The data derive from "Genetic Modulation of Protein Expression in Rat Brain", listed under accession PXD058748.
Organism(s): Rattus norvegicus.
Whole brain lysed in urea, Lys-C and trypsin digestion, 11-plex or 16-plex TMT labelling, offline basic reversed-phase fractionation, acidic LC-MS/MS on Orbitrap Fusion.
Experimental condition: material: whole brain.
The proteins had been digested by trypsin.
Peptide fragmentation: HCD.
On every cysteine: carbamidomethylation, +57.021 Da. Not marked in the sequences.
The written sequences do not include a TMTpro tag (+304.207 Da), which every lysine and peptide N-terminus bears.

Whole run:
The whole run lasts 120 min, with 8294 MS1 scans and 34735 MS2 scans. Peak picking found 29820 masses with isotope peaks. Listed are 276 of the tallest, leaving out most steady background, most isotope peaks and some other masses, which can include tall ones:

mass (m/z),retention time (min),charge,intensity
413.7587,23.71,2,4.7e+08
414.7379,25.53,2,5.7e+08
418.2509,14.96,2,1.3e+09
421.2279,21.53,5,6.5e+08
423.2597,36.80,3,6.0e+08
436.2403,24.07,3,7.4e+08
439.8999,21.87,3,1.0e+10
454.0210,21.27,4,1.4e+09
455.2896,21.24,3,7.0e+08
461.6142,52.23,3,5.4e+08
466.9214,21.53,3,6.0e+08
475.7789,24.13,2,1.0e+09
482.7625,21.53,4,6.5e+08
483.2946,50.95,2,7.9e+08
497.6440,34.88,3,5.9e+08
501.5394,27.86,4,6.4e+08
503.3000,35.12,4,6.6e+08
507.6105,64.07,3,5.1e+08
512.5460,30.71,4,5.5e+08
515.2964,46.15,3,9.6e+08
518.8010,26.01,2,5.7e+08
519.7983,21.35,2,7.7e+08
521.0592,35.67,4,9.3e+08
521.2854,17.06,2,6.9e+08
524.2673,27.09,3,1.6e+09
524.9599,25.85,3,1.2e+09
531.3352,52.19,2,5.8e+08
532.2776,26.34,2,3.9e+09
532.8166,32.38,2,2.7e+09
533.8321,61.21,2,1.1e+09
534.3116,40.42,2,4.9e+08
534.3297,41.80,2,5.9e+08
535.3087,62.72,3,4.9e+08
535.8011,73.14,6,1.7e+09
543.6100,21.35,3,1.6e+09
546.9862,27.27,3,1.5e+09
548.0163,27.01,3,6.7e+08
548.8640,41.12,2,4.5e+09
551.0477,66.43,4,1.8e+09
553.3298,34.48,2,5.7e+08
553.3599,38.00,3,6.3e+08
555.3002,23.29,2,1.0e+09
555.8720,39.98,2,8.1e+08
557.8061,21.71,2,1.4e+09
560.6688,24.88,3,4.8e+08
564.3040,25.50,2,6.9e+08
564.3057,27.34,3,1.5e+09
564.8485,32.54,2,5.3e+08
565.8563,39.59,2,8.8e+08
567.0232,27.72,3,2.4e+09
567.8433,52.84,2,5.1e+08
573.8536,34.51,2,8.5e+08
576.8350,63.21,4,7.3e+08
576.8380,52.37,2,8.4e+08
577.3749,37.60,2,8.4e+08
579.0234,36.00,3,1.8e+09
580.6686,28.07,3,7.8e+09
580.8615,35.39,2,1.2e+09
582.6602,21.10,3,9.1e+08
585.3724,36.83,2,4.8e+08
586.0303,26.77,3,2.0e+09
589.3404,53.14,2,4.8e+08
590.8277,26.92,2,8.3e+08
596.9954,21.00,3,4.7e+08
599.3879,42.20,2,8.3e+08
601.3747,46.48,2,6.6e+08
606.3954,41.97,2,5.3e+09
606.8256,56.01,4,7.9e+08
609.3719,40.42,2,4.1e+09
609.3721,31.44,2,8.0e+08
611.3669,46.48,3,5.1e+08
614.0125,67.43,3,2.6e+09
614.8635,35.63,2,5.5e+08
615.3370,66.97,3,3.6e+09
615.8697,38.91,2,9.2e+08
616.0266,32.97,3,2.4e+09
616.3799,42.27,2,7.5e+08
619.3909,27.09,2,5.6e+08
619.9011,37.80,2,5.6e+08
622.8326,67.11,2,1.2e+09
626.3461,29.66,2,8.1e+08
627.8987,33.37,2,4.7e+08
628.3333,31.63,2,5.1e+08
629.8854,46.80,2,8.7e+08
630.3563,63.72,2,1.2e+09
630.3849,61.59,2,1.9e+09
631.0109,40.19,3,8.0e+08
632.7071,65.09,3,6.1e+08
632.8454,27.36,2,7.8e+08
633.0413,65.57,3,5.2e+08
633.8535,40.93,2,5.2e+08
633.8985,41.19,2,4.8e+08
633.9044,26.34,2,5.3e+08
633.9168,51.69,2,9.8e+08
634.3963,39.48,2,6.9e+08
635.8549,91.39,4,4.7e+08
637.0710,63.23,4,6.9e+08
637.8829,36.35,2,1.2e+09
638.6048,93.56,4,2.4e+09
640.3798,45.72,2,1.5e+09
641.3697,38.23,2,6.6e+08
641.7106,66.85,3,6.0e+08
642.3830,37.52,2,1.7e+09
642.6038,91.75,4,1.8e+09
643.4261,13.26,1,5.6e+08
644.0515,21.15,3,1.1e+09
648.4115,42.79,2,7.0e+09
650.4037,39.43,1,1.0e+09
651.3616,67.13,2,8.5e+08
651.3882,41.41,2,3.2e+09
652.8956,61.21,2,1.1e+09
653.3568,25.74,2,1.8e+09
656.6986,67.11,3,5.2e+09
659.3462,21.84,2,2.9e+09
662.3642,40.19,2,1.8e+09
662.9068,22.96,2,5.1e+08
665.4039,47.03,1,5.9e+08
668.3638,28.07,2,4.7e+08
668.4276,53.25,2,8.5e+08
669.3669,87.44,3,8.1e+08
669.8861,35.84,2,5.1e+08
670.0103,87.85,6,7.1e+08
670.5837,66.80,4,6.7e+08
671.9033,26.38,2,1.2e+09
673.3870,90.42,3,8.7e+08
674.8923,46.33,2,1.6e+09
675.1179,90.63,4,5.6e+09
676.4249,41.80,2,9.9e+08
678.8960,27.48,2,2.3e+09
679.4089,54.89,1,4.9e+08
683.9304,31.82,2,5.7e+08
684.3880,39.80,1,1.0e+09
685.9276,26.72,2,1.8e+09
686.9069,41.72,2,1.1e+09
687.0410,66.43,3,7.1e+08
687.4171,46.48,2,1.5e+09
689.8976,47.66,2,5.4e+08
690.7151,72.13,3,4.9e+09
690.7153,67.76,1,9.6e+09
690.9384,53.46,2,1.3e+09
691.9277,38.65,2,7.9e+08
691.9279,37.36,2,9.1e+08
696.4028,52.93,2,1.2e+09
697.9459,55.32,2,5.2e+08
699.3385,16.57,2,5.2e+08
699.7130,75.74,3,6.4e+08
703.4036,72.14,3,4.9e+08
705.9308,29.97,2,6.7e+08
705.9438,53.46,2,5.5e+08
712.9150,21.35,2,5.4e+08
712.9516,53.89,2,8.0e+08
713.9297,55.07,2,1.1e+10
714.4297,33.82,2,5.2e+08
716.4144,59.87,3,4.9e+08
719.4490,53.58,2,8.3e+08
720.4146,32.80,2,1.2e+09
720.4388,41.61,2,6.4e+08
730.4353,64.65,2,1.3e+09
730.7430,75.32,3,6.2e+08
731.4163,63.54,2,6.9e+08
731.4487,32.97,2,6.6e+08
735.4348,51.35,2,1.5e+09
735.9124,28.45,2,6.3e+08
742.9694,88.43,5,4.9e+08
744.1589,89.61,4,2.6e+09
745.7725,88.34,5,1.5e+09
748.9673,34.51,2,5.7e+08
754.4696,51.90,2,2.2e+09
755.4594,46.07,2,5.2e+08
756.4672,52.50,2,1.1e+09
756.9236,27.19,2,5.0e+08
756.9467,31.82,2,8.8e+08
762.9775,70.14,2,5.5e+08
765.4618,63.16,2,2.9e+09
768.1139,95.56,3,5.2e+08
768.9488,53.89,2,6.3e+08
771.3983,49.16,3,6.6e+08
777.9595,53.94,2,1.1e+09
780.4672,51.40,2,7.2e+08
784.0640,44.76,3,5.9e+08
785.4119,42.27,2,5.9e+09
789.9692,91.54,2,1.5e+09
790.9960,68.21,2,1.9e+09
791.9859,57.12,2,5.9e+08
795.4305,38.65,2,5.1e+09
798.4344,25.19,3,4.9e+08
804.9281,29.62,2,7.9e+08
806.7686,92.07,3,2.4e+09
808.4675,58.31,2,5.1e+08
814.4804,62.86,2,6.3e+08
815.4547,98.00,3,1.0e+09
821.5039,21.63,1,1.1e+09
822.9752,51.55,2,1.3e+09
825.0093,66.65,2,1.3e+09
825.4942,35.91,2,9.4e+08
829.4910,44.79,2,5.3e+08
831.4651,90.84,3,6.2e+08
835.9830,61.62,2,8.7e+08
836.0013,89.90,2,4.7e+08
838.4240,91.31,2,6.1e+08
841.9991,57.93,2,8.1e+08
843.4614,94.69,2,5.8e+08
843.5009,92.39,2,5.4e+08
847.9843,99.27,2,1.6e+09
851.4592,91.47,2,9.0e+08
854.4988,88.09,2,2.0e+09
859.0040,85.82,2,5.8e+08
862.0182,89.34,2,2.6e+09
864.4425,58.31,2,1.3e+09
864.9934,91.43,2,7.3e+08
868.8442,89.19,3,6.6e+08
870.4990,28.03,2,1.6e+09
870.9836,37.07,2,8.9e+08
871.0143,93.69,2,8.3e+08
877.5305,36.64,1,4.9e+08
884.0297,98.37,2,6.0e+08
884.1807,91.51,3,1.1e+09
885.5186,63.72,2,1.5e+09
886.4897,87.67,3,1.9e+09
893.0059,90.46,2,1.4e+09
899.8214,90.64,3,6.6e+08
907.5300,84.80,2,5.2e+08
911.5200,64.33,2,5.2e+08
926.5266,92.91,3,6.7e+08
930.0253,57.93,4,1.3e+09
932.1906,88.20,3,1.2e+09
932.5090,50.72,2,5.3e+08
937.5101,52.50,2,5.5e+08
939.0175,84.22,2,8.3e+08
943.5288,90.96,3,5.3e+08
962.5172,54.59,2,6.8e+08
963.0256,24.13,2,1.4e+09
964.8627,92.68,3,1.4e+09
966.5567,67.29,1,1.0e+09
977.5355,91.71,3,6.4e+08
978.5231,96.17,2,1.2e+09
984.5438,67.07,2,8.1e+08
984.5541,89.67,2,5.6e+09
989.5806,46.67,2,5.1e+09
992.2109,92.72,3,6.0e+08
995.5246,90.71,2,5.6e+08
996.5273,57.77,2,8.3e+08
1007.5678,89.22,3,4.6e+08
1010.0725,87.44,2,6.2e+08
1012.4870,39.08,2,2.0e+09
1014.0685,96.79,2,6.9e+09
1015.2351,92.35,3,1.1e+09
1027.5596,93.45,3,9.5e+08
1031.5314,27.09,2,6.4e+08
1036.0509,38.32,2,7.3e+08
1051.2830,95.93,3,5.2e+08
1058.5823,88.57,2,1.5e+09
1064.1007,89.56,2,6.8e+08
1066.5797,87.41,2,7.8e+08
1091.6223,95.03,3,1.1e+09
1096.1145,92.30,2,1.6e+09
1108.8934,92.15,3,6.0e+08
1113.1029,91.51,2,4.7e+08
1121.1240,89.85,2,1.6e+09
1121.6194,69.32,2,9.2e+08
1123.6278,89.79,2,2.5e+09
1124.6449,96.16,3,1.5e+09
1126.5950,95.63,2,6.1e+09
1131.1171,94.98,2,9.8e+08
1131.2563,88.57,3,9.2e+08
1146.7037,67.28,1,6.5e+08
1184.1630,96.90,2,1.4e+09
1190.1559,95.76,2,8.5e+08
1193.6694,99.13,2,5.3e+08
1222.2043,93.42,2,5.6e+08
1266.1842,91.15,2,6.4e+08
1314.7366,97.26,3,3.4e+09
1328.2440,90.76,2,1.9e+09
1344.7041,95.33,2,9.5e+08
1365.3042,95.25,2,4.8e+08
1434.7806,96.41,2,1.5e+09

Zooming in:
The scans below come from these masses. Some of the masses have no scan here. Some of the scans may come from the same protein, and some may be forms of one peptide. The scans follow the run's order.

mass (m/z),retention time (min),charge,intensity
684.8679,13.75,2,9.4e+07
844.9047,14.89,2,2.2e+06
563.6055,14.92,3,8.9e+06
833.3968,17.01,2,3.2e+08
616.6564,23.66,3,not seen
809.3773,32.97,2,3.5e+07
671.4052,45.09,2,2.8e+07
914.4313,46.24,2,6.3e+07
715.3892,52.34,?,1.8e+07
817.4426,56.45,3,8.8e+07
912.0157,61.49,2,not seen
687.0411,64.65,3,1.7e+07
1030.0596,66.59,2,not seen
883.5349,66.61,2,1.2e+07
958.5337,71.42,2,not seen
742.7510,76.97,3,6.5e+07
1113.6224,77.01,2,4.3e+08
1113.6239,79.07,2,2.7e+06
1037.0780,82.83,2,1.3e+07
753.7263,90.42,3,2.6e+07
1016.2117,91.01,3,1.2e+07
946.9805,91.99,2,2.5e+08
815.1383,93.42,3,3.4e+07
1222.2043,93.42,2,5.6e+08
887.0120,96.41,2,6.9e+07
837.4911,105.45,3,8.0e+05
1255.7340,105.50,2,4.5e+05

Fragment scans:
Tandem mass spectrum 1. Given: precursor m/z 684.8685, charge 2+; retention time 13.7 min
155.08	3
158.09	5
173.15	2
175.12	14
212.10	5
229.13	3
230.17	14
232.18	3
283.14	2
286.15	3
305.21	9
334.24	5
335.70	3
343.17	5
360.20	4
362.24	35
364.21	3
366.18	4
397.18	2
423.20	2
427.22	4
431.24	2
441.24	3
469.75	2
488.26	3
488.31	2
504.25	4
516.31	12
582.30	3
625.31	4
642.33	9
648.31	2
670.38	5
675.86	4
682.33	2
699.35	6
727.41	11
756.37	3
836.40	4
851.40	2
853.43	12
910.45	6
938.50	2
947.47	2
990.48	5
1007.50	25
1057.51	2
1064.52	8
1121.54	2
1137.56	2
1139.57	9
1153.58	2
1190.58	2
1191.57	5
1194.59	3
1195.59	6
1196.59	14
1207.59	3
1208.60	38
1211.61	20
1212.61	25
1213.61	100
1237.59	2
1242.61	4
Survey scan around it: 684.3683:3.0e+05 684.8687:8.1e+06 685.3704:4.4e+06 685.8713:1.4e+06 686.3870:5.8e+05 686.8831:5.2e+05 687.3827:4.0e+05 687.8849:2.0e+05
Interpreted peaks:
158.09 y1-NH3
175.12 y1
212.10 internal-GPG
229.13 y2-NH3
283.14 internal-PGGA
286.15 y3-NH3
305.21 intact tag
334.24 a1
343.17 y4-NH3
360.20 y4
362.24 b1
366.18 internal-PGPGG
397.18 internal-PGGAGG
423.20 internal-PGGPGG
427.22 y11²⁺
431.24 y5
488.26 y6
488.31 a3
504.25 y13²⁺
516.31 b3
625.31 y8-NH3
642.33 y8
670.38 b5
675.86 prec-H2O²⁺
682.33 y9-NH3
699.35 y9
727.41 b6
756.37 y10
836.40 y11-NH3
853.43 y11
910.45 y12
938.50 b9
990.48 y13-NH3
1007.50 y13
Leading candidate: GPGPGGPGGAGGAR
Confidence: 0.99
Also possible: n/a

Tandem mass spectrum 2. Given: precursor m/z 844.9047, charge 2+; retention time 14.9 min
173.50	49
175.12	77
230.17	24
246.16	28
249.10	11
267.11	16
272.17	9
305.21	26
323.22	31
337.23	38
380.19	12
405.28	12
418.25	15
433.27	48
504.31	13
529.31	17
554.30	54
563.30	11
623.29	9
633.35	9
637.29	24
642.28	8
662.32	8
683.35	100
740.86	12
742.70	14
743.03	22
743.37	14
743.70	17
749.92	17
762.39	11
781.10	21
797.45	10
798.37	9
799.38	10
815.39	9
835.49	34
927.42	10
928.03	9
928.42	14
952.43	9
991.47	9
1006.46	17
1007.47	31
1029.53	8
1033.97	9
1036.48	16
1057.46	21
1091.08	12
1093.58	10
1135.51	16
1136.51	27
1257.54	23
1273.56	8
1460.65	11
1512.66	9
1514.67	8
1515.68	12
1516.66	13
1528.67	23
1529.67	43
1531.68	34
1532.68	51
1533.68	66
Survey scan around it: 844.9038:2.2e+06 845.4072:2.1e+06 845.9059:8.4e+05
Interpreted peaks:
175.12 y1
305.21 intact tag
380.19 internal-EHL
405.28 a1
433.27 b1
504.31 b2
554.30 y4
633.35 b3
683.35 y5
762.39 b4
798.37 y6
927.42 y7
1006.46 b6
1135.51 b7
Leading candidate: QAEEEDEHLER
Confidence: 0.99
Also possible: n/a

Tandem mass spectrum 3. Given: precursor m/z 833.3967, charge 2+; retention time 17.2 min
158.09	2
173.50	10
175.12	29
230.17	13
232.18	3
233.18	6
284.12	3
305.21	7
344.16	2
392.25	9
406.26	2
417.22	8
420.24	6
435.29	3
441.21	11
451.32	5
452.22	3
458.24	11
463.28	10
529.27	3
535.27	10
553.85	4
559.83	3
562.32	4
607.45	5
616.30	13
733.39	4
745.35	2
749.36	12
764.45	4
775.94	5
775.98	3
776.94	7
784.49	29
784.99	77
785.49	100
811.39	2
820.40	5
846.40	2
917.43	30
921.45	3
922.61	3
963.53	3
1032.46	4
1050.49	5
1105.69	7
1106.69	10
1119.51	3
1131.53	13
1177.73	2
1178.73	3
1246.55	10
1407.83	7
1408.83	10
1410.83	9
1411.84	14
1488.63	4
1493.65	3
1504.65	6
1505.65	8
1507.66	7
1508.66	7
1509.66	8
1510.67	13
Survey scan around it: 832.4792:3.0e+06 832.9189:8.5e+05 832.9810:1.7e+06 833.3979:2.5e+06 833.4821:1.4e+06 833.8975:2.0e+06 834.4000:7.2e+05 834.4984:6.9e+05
Interpreted peaks:
158.09 y1-NH3
175.12 y1
284.12 internal-PAD
305.21 intact tag
344.16 y3-NH3
392.25 a1
420.24 b1
441.21 y4-NH3
458.24 y4
529.27 y5
535.27 b2
616.30 y6
745.35 y7
749.36 b4
820.40 b5
846.40 y8
917.43 y9
921.45 b6
1032.46 y10
1050.49 b7
1119.51 b8-H2O
1131.53 y11
1246.55 y12
Leading candidate: DDVDATESAPADR
Confidence: 0.99
Also possible: n/a

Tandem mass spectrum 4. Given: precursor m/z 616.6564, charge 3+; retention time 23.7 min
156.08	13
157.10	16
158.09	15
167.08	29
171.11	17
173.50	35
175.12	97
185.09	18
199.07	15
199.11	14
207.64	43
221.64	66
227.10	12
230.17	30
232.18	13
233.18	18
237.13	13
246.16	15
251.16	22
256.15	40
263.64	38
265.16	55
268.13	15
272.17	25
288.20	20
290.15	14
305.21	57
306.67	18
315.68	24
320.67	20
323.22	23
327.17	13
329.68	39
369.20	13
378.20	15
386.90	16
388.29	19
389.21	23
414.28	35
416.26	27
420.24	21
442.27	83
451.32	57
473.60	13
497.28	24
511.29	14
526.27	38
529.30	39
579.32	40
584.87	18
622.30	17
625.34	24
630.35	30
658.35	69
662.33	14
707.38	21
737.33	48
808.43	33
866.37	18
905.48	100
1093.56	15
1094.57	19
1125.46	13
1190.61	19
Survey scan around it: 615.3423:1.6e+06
Interpreted peaks:
157.10 internal-PS-CO
158.09 y1-NH3
167.08 internal-PS-H2O
171.11 internal-TP-CO
175.12 y1
185.09 internal-PS
199.11 internal-TP
221.64 b1²⁺
227.10 internal-EP
256.15 b2-H2O²⁺
265.16 b2²⁺
288.20 y2
305.21 intact tag
320.67 b3-H2O²⁺
327.17 internal-PTQ
329.68 b3²⁺
369.20 b4-H2O²⁺
378.20 b4²⁺
414.28 a1
416.26 y4
442.27 b1
511.29 b2-H2O
529.30 b2
579.32 y5
630.35 a3
658.35 b3
707.38 y6
808.43 y7
905.48 y8
1093.56 y10
1094.57 y10 iso1
1190.61 y11
Leading candidate: HSEPSTPTQYGALR
Confidence: 0.99
Also possible: n/a

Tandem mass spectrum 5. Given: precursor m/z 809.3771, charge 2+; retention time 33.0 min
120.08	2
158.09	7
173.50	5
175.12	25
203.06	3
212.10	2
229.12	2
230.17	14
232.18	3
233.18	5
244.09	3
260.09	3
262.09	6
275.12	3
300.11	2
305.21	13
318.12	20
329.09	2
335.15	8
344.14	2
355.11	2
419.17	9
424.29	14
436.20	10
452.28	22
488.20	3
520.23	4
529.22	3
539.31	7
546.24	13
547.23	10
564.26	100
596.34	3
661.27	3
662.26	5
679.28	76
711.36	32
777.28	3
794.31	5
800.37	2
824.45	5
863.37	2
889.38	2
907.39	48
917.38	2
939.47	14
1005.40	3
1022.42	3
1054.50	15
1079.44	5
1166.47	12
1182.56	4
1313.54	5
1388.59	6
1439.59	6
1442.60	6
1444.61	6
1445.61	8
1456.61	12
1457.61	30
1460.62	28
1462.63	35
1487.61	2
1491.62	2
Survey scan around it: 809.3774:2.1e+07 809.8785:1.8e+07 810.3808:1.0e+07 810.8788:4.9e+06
Interpreted peaks:
120.08 Imm-F
158.09 y1-NH3
175.12 y1
229.12 internal-DL
244.09 internal-DQ
260.09 internal-SGD
262.09 internal-TC
305.21 intact tag
318.12 y2-NH3
335.15 y2
344.14 internal-DLD
419.17 y3-NH3
424.29 a1
436.20 y3
452.28 b1
539.31 b2
546.24 y4-H2O
547.23 y4-NH3
564.26 y4
596.34 b3
661.27 y5-H2O
662.26 y5-NH3
679.28 y5
711.36 b4
777.28 y6-NH3
794.31 y6
800.37 prec-H2O²⁺
824.45 b5
889.38 y7-H2O
907.39 y7
939.47 b6
1005.40 y8-NH3
1022.42 y8
1054.50 b7
1079.44 y9
1166.47 y10
1182.56 b8
Leading candidate: FSGDLDDQTCR
Confidence: 0.99
Also possible: n/a

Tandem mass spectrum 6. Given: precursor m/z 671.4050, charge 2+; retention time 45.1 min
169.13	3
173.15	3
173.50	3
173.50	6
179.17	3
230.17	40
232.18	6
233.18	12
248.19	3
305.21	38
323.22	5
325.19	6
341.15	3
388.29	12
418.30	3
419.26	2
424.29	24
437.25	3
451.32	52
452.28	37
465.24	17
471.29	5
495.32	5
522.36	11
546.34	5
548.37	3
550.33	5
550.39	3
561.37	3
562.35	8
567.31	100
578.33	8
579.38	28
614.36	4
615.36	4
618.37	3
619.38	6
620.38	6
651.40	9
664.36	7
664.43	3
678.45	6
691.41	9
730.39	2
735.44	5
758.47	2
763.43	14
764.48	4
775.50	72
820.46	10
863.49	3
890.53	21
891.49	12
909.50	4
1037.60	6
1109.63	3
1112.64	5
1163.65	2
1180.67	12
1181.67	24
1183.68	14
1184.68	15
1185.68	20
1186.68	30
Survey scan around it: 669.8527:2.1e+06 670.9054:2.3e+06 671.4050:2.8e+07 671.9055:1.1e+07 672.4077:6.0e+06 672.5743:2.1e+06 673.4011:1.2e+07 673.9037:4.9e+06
Interpreted peaks:
305.21 intact tag
451.32 y1
522.36 y2
550.33 a3
578.33 b3
651.40 y3
691.41 b4
764.48 y4
820.46 b5
863.49 a6
891.49 b6
Leading candidate: MAALEAK
Confidence: 0.45
Also possible: n/a

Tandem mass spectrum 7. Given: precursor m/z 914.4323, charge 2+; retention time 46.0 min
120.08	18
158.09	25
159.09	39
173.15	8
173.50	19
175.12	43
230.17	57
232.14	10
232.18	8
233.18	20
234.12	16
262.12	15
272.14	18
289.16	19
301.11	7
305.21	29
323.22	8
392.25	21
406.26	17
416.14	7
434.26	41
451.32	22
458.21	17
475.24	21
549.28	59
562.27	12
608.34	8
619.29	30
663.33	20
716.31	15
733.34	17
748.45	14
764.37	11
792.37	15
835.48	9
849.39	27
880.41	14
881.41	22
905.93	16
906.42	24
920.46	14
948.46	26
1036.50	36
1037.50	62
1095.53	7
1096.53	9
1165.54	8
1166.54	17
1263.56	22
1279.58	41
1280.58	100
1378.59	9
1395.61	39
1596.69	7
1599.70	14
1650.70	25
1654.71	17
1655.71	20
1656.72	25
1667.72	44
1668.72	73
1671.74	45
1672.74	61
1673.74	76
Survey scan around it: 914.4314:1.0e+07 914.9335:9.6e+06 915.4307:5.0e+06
Interpreted peaks:
120.08 Imm-F
158.09 y1-NH3
159.09 Imm-W
175.12 y1
232.14 y2
272.14 y3-NH3
289.16 y3
301.11 internal-NEG
305.21 intact tag
406.26 a1
416.14 internal-DNEG
434.26 b1
458.21 y4-NH3
475.24 y4
549.28 b2
562.27 y5
619.29 y6
663.33 b3
716.31 y7-NH3
733.34 y7
764.37 a4
792.37 b4
849.39 b5
880.41 y8
920.46 a6
948.46 b6
1036.50 y10
1095.53 b7
1096.53 b7 iso1
1165.54 y11
1279.58 y12
Leading candidate: EDNEGVFNGSWGGR
Confidence: 0.99
Also possible: n/a

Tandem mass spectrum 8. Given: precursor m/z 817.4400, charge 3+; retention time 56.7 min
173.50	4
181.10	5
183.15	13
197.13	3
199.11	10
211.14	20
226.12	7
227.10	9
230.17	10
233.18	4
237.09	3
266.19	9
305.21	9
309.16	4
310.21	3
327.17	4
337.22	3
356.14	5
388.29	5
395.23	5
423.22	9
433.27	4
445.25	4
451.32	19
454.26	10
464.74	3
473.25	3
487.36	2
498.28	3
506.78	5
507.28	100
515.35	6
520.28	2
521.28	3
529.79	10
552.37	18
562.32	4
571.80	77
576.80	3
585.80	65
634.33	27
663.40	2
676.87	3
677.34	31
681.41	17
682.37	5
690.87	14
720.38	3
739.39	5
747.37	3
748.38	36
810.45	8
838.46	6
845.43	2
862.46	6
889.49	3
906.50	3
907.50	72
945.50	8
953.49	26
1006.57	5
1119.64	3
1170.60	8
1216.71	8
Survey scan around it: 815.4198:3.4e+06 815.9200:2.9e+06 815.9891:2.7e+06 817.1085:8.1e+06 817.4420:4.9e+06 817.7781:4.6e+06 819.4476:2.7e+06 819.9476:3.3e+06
Interpreted peaks:
305.21 intact tag
310.21 internal-PLV
356.14 internal-PEE
433.27 b1
445.25 y5-H2O²⁺
451.32 y1
454.26 y5²⁺
552.37 y2
562.32 b2
663.40 y3-H2O
677.34 b3
681.41 y3
720.38 a4
748.38 b4
810.45 y4
845.43 b5
889.49 y5-H2O
907.50 y5
1006.57 y6
1170.60 b8-CH4SO
1216.71 y8
Leading candidate: QEDAPM[Oxidation]IEPLVPEETK
Confidence: 0.99
Also possible: n/a

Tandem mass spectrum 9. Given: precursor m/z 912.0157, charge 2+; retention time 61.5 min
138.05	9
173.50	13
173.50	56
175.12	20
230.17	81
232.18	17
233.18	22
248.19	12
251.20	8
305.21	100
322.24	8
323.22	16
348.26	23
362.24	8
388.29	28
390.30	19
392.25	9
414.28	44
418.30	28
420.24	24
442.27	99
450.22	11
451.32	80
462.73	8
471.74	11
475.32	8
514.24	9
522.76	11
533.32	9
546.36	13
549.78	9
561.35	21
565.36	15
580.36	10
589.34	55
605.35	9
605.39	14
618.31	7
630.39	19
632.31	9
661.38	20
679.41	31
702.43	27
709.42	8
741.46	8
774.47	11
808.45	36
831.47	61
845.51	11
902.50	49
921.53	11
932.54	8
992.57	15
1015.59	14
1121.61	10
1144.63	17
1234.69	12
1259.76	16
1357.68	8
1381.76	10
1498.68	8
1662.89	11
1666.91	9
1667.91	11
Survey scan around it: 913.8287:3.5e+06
Interpreted peaks:
305.21 intact tag
414.28 a1
442.27 b1
451.32 y1
561.35 a2
565.36 y2
589.34 b2
679.41 y3
702.43 b3
808.45 y4
831.47 b4
902.50 b5
921.53 y5
992.57 y6
1015.59 b6
1121.61 y7
1144.63 b7
1234.69 y8
1381.76 y9
Leading candidate: HFLEAIENNK
Confidence: 0.99
Also possible: n/a

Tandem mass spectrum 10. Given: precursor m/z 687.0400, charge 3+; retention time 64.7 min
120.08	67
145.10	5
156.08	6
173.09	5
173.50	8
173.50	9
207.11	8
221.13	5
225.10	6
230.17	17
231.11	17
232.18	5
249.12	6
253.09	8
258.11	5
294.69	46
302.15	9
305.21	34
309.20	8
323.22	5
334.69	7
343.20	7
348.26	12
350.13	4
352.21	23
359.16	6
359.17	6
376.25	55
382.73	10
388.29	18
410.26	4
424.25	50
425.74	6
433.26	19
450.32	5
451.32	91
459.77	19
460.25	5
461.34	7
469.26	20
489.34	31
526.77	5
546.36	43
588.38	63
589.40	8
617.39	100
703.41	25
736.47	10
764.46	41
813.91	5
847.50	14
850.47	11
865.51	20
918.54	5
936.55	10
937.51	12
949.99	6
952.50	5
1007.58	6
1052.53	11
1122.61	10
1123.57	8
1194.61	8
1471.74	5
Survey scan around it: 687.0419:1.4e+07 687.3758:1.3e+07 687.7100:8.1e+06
Interpreted peaks:
120.08 Imm-F
145.10 internal-TA-CO
173.09 internal-TA
221.13 internal-FT-CO
225.10 internal-DH-CO
231.11 internal-FT-H2O
249.12 internal-FT
253.09 internal-DH
258.11 internal-AAD
294.69 y2²⁺
305.21 intact tag
343.20 y3-H2O²⁺
348.26 a1
350.13 internal-DSF
352.21 y3²⁺
359.16 internal-TAAD
376.25 b1
425.74 y4²⁺
451.32 y1
460.25 y5-H2O²⁺
461.34 a2
469.26 y5²⁺
489.34 b2
526.77 y6²⁺
546.36 b3
588.38 y2
589.40 a4
617.39 b4
703.41 y3
736.47 a5
764.46 b5
847.50 b6-H2O
850.47 y4
865.51 b6
918.54 b7-H2O
936.55 b7
937.51 y5
1007.58 b8
1052.53 y6
1122.61 b9
1123.57 y7
1194.61 y8
1471.74 b12
Leading candidate: AIGAFTAADSFDHK
Confidence: 0.99
Also possible: n/a

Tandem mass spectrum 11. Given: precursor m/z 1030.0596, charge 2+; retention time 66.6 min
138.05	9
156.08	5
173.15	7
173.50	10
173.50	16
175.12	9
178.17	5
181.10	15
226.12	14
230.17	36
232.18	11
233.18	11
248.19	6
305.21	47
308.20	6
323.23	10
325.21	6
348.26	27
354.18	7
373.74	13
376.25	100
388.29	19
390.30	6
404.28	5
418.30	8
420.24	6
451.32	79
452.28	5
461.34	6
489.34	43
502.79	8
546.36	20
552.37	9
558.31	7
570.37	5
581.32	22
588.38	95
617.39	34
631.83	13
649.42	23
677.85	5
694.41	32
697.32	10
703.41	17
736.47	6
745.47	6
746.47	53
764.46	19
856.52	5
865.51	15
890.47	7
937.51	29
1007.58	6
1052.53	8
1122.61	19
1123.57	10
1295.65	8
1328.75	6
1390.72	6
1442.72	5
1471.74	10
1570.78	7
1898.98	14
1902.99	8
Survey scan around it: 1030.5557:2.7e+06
Same neutral mass as scan 10, in a different charge state, but 2 min later. The peaks in common include scan 10's b9, b12, y1, y2, y3, y5, y6 and y7.
Interpreted peaks:
305.21 intact tag
348.26 a1
376.25 b1
451.32 y1
461.34 a2
489.34 b2
546.36 b3
570.37 y2-H2O
588.38 y2
617.39 b4
703.41 y3
736.47 a5
764.46 b5
865.51 b6
937.51 y5
1007.58 b8
1052.53 y6
1122.61 b9
1123.57 y7
1295.65 y9
1442.72 y10
1471.74 b12
1570.78 y12
Leading candidate: AIGAFTAADSFDHK
Confidence: 0.99
Also possible: n/a

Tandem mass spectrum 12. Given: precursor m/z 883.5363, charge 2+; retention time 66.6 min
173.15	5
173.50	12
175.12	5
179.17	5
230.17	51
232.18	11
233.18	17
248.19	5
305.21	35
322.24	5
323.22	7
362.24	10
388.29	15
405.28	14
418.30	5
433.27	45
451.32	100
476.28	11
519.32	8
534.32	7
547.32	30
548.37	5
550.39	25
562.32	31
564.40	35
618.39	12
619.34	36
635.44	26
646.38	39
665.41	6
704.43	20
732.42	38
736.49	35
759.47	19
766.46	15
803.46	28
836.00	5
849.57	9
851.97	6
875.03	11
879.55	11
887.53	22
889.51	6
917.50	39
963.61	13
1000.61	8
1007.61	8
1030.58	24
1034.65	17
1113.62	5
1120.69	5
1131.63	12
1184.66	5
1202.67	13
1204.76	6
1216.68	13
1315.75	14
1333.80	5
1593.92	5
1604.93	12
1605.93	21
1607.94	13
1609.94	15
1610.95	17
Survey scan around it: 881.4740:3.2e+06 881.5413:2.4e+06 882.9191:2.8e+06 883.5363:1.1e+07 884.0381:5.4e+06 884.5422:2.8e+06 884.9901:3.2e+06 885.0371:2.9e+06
Interpreted peaks:
305.21 intact tag
362.24 b1
451.32 y1
476.28 b2
519.32 a3
547.32 b3
550.39 y2
618.39 a4
646.38 b4
665.41 y3
759.47 b5
766.46 y4
875.03 prec-NH3²⁺
879.55 y5
887.53 b6
1000.61 b7
1007.61 y6
1120.69 y7
1216.68 b9
1315.75 b10
Leading candidate: GNAVLQITDVK
Confidence: 0.99
Also possible: n/a

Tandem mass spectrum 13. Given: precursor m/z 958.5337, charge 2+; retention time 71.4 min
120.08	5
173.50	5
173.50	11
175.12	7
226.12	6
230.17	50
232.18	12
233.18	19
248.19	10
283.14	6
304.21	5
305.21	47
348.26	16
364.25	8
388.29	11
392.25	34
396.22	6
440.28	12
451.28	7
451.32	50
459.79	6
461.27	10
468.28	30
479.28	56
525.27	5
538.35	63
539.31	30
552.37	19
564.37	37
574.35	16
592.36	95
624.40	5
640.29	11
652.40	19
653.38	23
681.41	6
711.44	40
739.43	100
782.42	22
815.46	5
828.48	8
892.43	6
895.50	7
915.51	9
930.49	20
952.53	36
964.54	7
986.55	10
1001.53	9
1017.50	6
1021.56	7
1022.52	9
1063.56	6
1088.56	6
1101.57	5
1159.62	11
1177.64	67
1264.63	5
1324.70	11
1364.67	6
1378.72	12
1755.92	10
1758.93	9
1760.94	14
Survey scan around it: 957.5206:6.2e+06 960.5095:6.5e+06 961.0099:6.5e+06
Interpreted peaks:
120.08 Imm-F
226.12 internal-PQ
283.14 internal-PQG
305.21 intact tag
364.25 a1
392.25 b1
396.22 internal-PQGL
451.28 a2
451.32 y1
461.27 b2-H2O
479.28 b2
525.27 internal-PQGLE
538.35 y2
564.37 a3
574.35 b3-H2O
592.36 b3
640.29 internal-PQGLED
653.38 y3
711.44 a4
739.43 b4
782.42 y4
895.50 y5
952.53 y6
964.54 b6
1021.56 b7
1063.56 y7-NH3
1159.62 y8-H2O
1177.64 y8
1324.70 y9
1378.72 b10
Leading candidate: SSLFPQGLEDSK
Confidence: 0.99
Also possible: n/a

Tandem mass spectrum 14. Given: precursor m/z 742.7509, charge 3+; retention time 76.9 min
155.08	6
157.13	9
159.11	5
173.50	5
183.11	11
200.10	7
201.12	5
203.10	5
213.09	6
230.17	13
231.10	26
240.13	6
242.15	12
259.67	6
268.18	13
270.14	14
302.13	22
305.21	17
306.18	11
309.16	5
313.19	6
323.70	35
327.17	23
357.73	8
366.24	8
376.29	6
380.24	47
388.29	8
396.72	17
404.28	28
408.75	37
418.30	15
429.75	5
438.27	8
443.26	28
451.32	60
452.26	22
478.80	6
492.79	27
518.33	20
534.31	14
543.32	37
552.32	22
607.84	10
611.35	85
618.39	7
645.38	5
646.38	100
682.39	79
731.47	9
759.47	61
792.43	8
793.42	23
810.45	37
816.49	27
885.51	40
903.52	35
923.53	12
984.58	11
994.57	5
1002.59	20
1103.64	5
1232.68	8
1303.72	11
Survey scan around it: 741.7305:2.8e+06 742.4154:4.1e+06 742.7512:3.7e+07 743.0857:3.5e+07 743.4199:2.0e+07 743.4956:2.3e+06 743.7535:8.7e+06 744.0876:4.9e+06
Interpreted peaks:
183.11 internal-VT-H2O
200.10 internal-QA
201.12 internal-VT
203.10 internal-TE-CO
213.09 internal-TE-H2O
231.10 internal-TE
242.15 internal-QI
302.13 internal-TEA
305.21 intact tag
306.18 y2²⁺
313.19 internal-AIQ
376.29 a1
404.28 b1
451.32 y1
518.33 b2
611.35 y2
618.39 a3
646.38 b3
682.39 y3
731.47 a4
759.47 b4
792.43 y4-H2O
793.42 y4-NH3
810.45 y4
816.49 b5
885.51 b6-H2O
903.52 b6
923.53 y5
984.58 b7-H2O
994.57 y6
1002.59 b7
1103.64 b8
1232.68 b9
1303.72 b10
Leading candidate: VNQIGSVTEAIQACK
Confidence: 0.99
Also possible: n/a

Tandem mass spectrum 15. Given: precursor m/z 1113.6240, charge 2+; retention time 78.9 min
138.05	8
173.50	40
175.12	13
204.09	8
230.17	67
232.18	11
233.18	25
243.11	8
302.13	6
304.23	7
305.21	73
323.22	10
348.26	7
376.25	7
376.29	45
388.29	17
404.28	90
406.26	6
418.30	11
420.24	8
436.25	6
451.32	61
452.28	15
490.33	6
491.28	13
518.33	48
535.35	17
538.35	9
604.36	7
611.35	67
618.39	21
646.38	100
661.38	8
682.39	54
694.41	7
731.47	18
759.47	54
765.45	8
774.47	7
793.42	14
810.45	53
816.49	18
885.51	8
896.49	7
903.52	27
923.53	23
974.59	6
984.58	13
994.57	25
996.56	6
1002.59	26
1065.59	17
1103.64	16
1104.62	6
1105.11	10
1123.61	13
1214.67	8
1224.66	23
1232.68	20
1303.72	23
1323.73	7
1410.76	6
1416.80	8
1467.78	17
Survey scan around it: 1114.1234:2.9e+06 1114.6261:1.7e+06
Same neutral mass as scan 14, at another charge, but 2 min later. The peaks in common include that scan's b9, b10, y1, y2, y3, y4, y5 and y6.
Interpreted peaks:
243.11 internal-NQ
302.13 internal-TEA
305.21 intact tag
376.29 a1
404.28 b1
451.32 y1
490.33 a2
518.33 b2
611.35 y2
618.39 a3
646.38 b3
682.39 y3
731.47 a4
759.47 b4
793.42 y4-NH3
810.45 y4
816.49 b5
885.51 b6-H2O
903.52 b6
923.53 y5
974.59 a7
984.58 b7-H2O
994.57 y6
1002.59 b7
1103.64 b8
1104.62 prec-H2O²⁺
1105.11 prec-NH3²⁺
1123.61 y7
1214.67 b9-H2O
1224.66 y8
1232.68 b9
1303.72 b10
1323.73 y9
1410.76 y10
1416.80 b11
1467.78 y11
Leading candidate: VNQIGSVTEAIQACK
Confidence: 0.99
Also possible: n/a

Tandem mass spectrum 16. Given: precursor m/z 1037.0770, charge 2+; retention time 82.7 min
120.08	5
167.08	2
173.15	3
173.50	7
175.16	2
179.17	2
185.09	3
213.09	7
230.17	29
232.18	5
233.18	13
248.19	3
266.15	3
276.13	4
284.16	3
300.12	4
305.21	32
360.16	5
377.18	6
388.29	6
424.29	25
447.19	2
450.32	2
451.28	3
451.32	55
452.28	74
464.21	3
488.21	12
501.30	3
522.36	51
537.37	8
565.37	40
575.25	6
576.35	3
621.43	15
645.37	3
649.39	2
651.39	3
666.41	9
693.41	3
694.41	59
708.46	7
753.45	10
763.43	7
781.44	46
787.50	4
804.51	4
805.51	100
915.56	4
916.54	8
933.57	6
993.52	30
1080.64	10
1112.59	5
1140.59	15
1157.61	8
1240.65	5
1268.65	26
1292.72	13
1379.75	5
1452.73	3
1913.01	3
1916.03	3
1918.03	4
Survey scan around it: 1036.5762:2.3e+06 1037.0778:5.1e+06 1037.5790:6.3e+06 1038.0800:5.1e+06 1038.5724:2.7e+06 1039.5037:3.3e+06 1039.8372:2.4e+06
Interpreted peaks:
120.08 Imm-F
167.08 internal-SP-H2O
185.09 internal-SP
213.09 internal-PD
266.15 internal-PSV-H2O
276.13 internal-FQ
284.16 internal-PSV
300.12 internal-SPD
305.21 intact tag
360.16 internal-PDF
424.29 a1
447.19 internal-SPDF
451.32 y1
452.28 b1
488.21 internal-PDFQ
522.36 y2
537.37 a2
565.37 b2
621.43 y3
666.41 a3
694.41 b3
708.46 y4
753.45 a4
763.43 b4-H2O
781.44 b4
787.50 y5-H2O
805.51 y5
915.56 y6-H2O
916.54 y6-NH3
933.57 y6
993.52 b6
1080.64 y7
1112.59 a7
1140.59 b7
1240.65 a8
1268.65 b8
1292.72 y9
1379.75 y10
1452.73 b10
Leading candidate: FLESPDFQPSVAK
Confidence: 0.99
Also possible: n/a

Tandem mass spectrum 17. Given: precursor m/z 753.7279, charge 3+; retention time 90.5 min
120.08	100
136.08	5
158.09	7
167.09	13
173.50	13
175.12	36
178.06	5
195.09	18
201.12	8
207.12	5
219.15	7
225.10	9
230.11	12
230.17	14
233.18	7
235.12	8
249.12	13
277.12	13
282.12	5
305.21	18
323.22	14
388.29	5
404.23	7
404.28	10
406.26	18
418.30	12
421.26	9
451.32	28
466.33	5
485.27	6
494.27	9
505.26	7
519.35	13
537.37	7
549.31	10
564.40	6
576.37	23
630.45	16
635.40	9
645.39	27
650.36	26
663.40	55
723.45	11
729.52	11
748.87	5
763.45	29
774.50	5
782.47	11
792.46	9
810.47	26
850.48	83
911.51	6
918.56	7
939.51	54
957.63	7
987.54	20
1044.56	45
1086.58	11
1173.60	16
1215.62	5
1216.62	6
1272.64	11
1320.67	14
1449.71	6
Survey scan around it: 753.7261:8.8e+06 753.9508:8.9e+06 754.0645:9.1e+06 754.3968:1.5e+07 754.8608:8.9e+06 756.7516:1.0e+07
Interpreted peaks:
120.08 Imm-F
158.09 y1-NH3
167.09 internal-GH-CO
175.12 y1
195.09 internal-GH
201.12 internal-SL
225.10 internal-HS
230.11 internal-TQ
249.12 internal-FE-CO
277.12 internal-FE
282.12 internal-GHS
305.21 intact tag
404.23 y3-NH3
406.26 b1
421.26 y3
485.27 y8-H2O²⁺
494.27 y8²⁺
519.35 b2
549.31 y4
576.37 b3
635.40 a4
645.39 b4-H2O
650.36 y5
663.40 b4
748.87 b11²⁺
763.45 y6
782.47 a5
792.46 b5-H2O
810.47 b5
850.48 y7
911.51 a6
939.51 b6
987.54 y8
1044.56 y9
1086.58 b7
1173.60 y10
1215.62 b8
1216.62 b8 iso1
1272.64 b9
1320.67 y11
1449.71 y12
Leading candidate: TLGSFEFEGHSLTQFVR
Confidence: 0.99
Also possible: n/a

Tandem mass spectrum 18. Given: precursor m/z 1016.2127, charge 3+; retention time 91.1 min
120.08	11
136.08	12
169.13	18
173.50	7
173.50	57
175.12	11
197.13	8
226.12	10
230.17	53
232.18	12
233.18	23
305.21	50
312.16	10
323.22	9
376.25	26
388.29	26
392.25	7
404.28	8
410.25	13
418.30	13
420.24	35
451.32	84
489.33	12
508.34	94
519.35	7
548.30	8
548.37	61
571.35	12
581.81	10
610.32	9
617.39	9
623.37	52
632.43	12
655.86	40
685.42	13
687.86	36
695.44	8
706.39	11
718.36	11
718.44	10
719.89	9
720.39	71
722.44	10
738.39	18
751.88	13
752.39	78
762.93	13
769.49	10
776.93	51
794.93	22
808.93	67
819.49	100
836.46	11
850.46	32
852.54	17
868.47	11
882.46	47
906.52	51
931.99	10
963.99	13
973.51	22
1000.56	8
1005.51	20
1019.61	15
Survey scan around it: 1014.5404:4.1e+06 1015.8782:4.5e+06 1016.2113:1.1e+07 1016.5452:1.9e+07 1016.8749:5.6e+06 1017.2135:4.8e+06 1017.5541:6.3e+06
Interpreted peaks:
120.08 Imm-F
136.08 Imm-Y
169.13 internal-PV-CO
197.13 internal-PV
305.21 intact tag
312.16 internal-PVD
392.25 a1
410.25 y5²⁺
420.24 b1
451.32 y1
508.34 y2
623.37 y3
687.86 b6²⁺
722.44 y4
752.39 b7²⁺
808.93 b8²⁺
819.49 y5
852.54 b2
882.46 b9²⁺
906.52 y6
963.99 b10²⁺
1005.51 b11-H2O²⁺
1019.61 y7
Leading candidate: DKPM[Oxidation]YDEIFYTLSPVDGK
Confidence: 0.99
Also possible: n/a

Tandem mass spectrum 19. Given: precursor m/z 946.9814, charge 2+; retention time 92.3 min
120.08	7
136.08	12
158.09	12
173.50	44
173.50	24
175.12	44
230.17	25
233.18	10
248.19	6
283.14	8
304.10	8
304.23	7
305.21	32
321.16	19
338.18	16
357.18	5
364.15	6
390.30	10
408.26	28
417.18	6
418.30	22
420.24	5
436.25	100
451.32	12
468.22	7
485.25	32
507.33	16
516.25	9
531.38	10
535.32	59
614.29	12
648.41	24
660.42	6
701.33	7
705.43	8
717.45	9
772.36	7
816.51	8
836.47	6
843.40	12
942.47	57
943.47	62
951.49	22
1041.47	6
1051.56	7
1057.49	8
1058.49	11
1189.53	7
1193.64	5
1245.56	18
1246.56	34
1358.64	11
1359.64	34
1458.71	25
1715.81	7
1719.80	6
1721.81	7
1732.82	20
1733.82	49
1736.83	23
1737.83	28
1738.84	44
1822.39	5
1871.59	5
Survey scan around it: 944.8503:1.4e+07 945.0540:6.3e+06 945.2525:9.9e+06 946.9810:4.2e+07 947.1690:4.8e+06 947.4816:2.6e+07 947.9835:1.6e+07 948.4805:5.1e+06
Interpreted peaks:
120.08 Imm-F
136.08 Imm-Y
158.09 y1-NH3
175.12 y1
304.10 internal-GMD
305.21 intact tag
321.16 y2-NH3
338.18 y2
357.18 internal-DVAA
364.15 internal-SEF
408.26 a1
417.18 internal-IGMD
436.25 b1
468.22 y3-NH3
485.25 y3
507.33 a2
535.32 b2
614.29 y4
648.41 b3
701.33 y5
705.43 b4
772.36 y6
836.47 b5
843.40 y7
942.47 y8
943.47 y8 iso1
951.49 b6
1057.49 y9
1245.56 y11
1358.64 y12
Leading candidate: MVIGMDVAASEFYR
Confidence: 0.99
Also possible: n/a

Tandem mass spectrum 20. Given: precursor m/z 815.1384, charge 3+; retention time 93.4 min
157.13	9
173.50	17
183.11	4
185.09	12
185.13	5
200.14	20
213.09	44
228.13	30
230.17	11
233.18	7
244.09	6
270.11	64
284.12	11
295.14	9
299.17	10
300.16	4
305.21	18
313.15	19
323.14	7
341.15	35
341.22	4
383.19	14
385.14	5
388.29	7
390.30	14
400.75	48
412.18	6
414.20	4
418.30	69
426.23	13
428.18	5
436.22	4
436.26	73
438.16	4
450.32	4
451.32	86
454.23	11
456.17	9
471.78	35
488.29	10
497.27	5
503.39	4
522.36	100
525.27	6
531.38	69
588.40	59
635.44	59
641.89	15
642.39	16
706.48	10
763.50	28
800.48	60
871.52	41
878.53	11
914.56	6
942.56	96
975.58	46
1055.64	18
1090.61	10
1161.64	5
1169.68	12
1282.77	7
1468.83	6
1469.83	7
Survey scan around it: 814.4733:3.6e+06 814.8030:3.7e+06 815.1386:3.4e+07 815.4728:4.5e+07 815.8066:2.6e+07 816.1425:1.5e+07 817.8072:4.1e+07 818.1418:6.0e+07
Interpreted peaks:
157.13 internal-AI-CO
185.09 internal-PD-CO
185.13 internal-AI
200.14 internal-IN-CO
213.09 internal-PD
228.13 internal-IN
244.09 internal-DGA
270.11 internal-GPD
284.12 internal-PDA
299.17 internal-AIN
300.16 internal-LAD
305.21 intact tag
341.15 internal-GPDA
341.22 internal-INL
383.19 internal-LGPD
385.14 internal-DPDG
390.30 a1
414.20 internal-NLAD
418.30 b1
451.32 y1
454.23 internal-PDGAL
488.29 y7²⁺
503.39 a2
522.36 y2
525.27 internal-PDGALA
531.38 b2
588.40 b3
635.44 y3
706.48 y4
763.50 y5
800.48 b5
871.52 b6
878.53 y6
914.56 a7
942.56 b7
975.58 y7
1055.64 b8
1090.61 y8
1161.64 y9
1169.68 b9
1282.77 b10
1468.83 b12
1469.83 b12 iso1
Leading candidate: LLGPDAAINLADPDGALAK
Confidence: 0.99
Also possible: n/a

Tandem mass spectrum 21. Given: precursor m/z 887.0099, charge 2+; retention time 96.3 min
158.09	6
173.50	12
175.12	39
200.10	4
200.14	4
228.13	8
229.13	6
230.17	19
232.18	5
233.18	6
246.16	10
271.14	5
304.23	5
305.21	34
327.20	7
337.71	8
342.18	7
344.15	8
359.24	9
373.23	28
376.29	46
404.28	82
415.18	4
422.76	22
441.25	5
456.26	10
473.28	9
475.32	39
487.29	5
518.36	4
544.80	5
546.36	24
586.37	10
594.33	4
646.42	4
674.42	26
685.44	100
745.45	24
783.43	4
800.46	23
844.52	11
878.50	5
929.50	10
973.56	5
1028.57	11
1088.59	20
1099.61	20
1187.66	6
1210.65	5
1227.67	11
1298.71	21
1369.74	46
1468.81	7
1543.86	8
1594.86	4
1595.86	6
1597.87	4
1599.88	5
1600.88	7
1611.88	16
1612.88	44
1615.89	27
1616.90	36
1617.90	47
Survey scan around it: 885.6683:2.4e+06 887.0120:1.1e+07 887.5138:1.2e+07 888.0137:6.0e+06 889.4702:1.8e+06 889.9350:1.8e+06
Interpreted peaks:
158.09 y1-NH3
175.12 y1
200.10 internal-AQ
200.14 internal-LN-CO
228.13 internal-LN
229.13 y2-NH3
246.16 y2
271.14 internal-AAQ
305.21 intact tag
327.20 internal-VLN
342.18 internal-AAQA
344.15 internal-VED
359.24 y3
376.29 a1
404.28 b1
415.18 internal-AVED
456.26 y4-NH3
473.28 y4
475.32 b2
518.36 a3
546.36 b3
586.37 y5
646.42 a4
674.42 b4
685.44 y6
745.45 b5
783.43 y7-NH3
800.46 y7
844.52 b6
878.50 prec-NH3²⁺
929.50 y8
973.56 b7
1028.57 y9
1088.59 b8
1099.61 y10
1187.66 b9
1210.65 y11-NH3
1227.67 y11
1298.71 y12
1369.74 y13
Leading candidate: VAAQAVEDVLNIAR
Confidence: 0.99
Also possible: n/a

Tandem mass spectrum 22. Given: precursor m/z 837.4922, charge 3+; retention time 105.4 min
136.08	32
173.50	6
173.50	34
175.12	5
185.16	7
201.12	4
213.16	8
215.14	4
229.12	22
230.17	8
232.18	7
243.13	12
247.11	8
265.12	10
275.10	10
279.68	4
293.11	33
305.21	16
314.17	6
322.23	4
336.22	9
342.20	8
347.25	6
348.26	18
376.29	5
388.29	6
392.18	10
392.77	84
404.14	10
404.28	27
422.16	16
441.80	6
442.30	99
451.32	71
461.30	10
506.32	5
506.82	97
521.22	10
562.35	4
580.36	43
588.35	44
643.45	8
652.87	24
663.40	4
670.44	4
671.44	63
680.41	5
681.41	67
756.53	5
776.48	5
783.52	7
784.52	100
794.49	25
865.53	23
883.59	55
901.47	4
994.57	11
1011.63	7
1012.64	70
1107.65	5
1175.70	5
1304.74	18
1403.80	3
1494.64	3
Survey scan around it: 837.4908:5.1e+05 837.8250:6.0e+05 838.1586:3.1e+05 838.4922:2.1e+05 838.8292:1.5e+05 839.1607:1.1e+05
Interpreted peaks:
136.08 Imm-Y
185.16 internal-LV-CO
201.12 internal-VE-CO
213.16 internal-LV
215.14 internal-LT
229.12 internal-VE
243.13 internal-LE
265.12 internal-EY-CO
275.10 internal-EY-H2O
293.11 internal-EY
305.21 intact tag
314.17 internal-LEA
342.20 internal-LVE
376.29 a1
392.18 internal-VEY
404.14 internal-EYE-H2O
404.28 b1
422.16 internal-EYE
451.32 y1
461.30 b2
521.22 internal-VEYE
562.35 y2-H2O
580.36 y2
643.45 a4
663.40 y3-H2O
671.44 b4
681.41 y3
756.53 a5
776.48 y4-H2O
784.52 b5
794.49 y4
865.53 y5
883.59 b6
994.57 y6
1012.64 b7
1107.65 y7
1175.70 b8
1304.74 b9
1403.80 b10
Leading candidate: VGPLLVEYEVLEALTEK
Confidence: 0.99
Also possible: n/a

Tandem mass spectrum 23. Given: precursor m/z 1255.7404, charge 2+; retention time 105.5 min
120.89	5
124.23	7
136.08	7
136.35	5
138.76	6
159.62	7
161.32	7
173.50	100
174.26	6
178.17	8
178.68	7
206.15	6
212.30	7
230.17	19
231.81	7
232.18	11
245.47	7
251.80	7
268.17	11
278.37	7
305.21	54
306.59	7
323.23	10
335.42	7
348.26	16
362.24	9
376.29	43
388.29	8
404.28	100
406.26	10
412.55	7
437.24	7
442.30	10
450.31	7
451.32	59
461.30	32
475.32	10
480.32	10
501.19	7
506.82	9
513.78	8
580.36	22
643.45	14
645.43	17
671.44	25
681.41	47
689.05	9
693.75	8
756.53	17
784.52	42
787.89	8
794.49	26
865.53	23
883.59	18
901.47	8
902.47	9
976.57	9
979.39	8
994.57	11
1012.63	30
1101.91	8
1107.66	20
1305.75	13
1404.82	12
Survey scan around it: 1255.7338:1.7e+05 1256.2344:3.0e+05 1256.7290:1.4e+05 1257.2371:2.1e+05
Same neutral mass as scan 22, at another charge and at about the same time. Recurring here: scan 22's b7, y1, y2, y3, y4, y5, y6 and y7.
Interpreted peaks:
136.08 Imm-Y
268.17 internal-GPL
305.21 intact tag
376.29 a1
404.28 b1
451.32 y1
461.30 b2
580.36 y2
643.45 a4
671.44 b4
681.41 y3
756.53 a5
784.52 b5
794.49 y4
865.53 y5
883.59 b6
976.57 y6-H2O
994.57 y6
1012.63 b7
1107.66 y7
Leading candidate: VGPLLVEYEVLEALTEK
Confidence: 0.90
Also possible: n/a

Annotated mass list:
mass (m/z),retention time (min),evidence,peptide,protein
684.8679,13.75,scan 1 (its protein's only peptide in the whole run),GPGPGGPGGAGGAR,Nrgn (rests on one peptide)
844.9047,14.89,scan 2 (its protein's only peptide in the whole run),QAEEEDEHLER,Ehbp1 (rests on one peptide)
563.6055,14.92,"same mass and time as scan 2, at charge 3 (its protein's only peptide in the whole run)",QAEEEDEHLER,Ehbp1 (rests on one peptide)
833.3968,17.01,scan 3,DDVDATESAPADR,Epb41l3
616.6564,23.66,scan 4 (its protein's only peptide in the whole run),HSEPSTPTQYGALR,Dlgap2 (rests on one peptide)
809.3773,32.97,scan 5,FSGDLDDQTCR,Ssb
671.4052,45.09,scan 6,MAALEAK (only a guess),"Ssb, if the peptide is right"
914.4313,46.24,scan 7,EDNEGVFNGSWGGR,Aldh7a1
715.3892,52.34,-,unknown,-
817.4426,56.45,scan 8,QEDAPM[Oxidation]IEPLVPEETK,Epb41l3
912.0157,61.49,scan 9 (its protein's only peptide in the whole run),HFLEAIENNK,Zc3h15 (rests on one peptide)
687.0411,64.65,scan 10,AIGAFTAADSFDHK,Pvalb
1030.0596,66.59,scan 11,AIGAFTAADSFDHK,Pvalb
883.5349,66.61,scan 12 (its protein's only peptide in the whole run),GNAVLQITDVK,Cd274 (rests on one peptide)
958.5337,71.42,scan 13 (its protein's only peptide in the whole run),SSLFPQGLEDSK,Grin2a (rests on one peptide)
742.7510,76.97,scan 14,VNQIGSVTEAIQACK,Eno2
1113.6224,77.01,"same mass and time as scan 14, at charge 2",VNQIGSVTEAIQACK,Eno2
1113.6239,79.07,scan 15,VNQIGSVTEAIQACK,Eno2
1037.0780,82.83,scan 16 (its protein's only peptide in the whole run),FLESPDFQPSVAK,Ppp2r5b (rests on one peptide)
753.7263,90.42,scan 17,TLGSFEFEGHSLTQFVR,Mtor
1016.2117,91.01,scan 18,DKPM[Oxidation]YDEIFYTLSPVDGK,Ehd3
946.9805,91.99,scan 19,MVIGMDVAASEFYR,Eno2
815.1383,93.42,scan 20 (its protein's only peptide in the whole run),LLGPDAAINLADPDGALAK,Dctn2 (rests on one peptide)
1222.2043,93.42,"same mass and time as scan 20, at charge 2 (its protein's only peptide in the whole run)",LLGPDAAINLADPDGALAK,Dctn2 (rests on one peptide)
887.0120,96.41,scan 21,VAAQAVEDVLNIAR,Nadk2
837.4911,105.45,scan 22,VGPLLVEYEVLEALTEK,Epb41l3
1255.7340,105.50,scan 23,VGPLLVEYEVLEALTEK,Epb41l3

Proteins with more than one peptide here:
- Scans 3, 8, 22 and 23: 3 peptides of Erythrocyte membrane protein band 4.1-like 3 (Epb41l3, A0A8I6AAL7). These scans cover residues 462-477, 619-635 and 834-846 of its 1045 residues.
- Scans 14, 15 and 19: 2 peptides of Gamma-enolase (Eno2, P07323). These scans cover residues 240-253 and 344-358 of its 434 residues.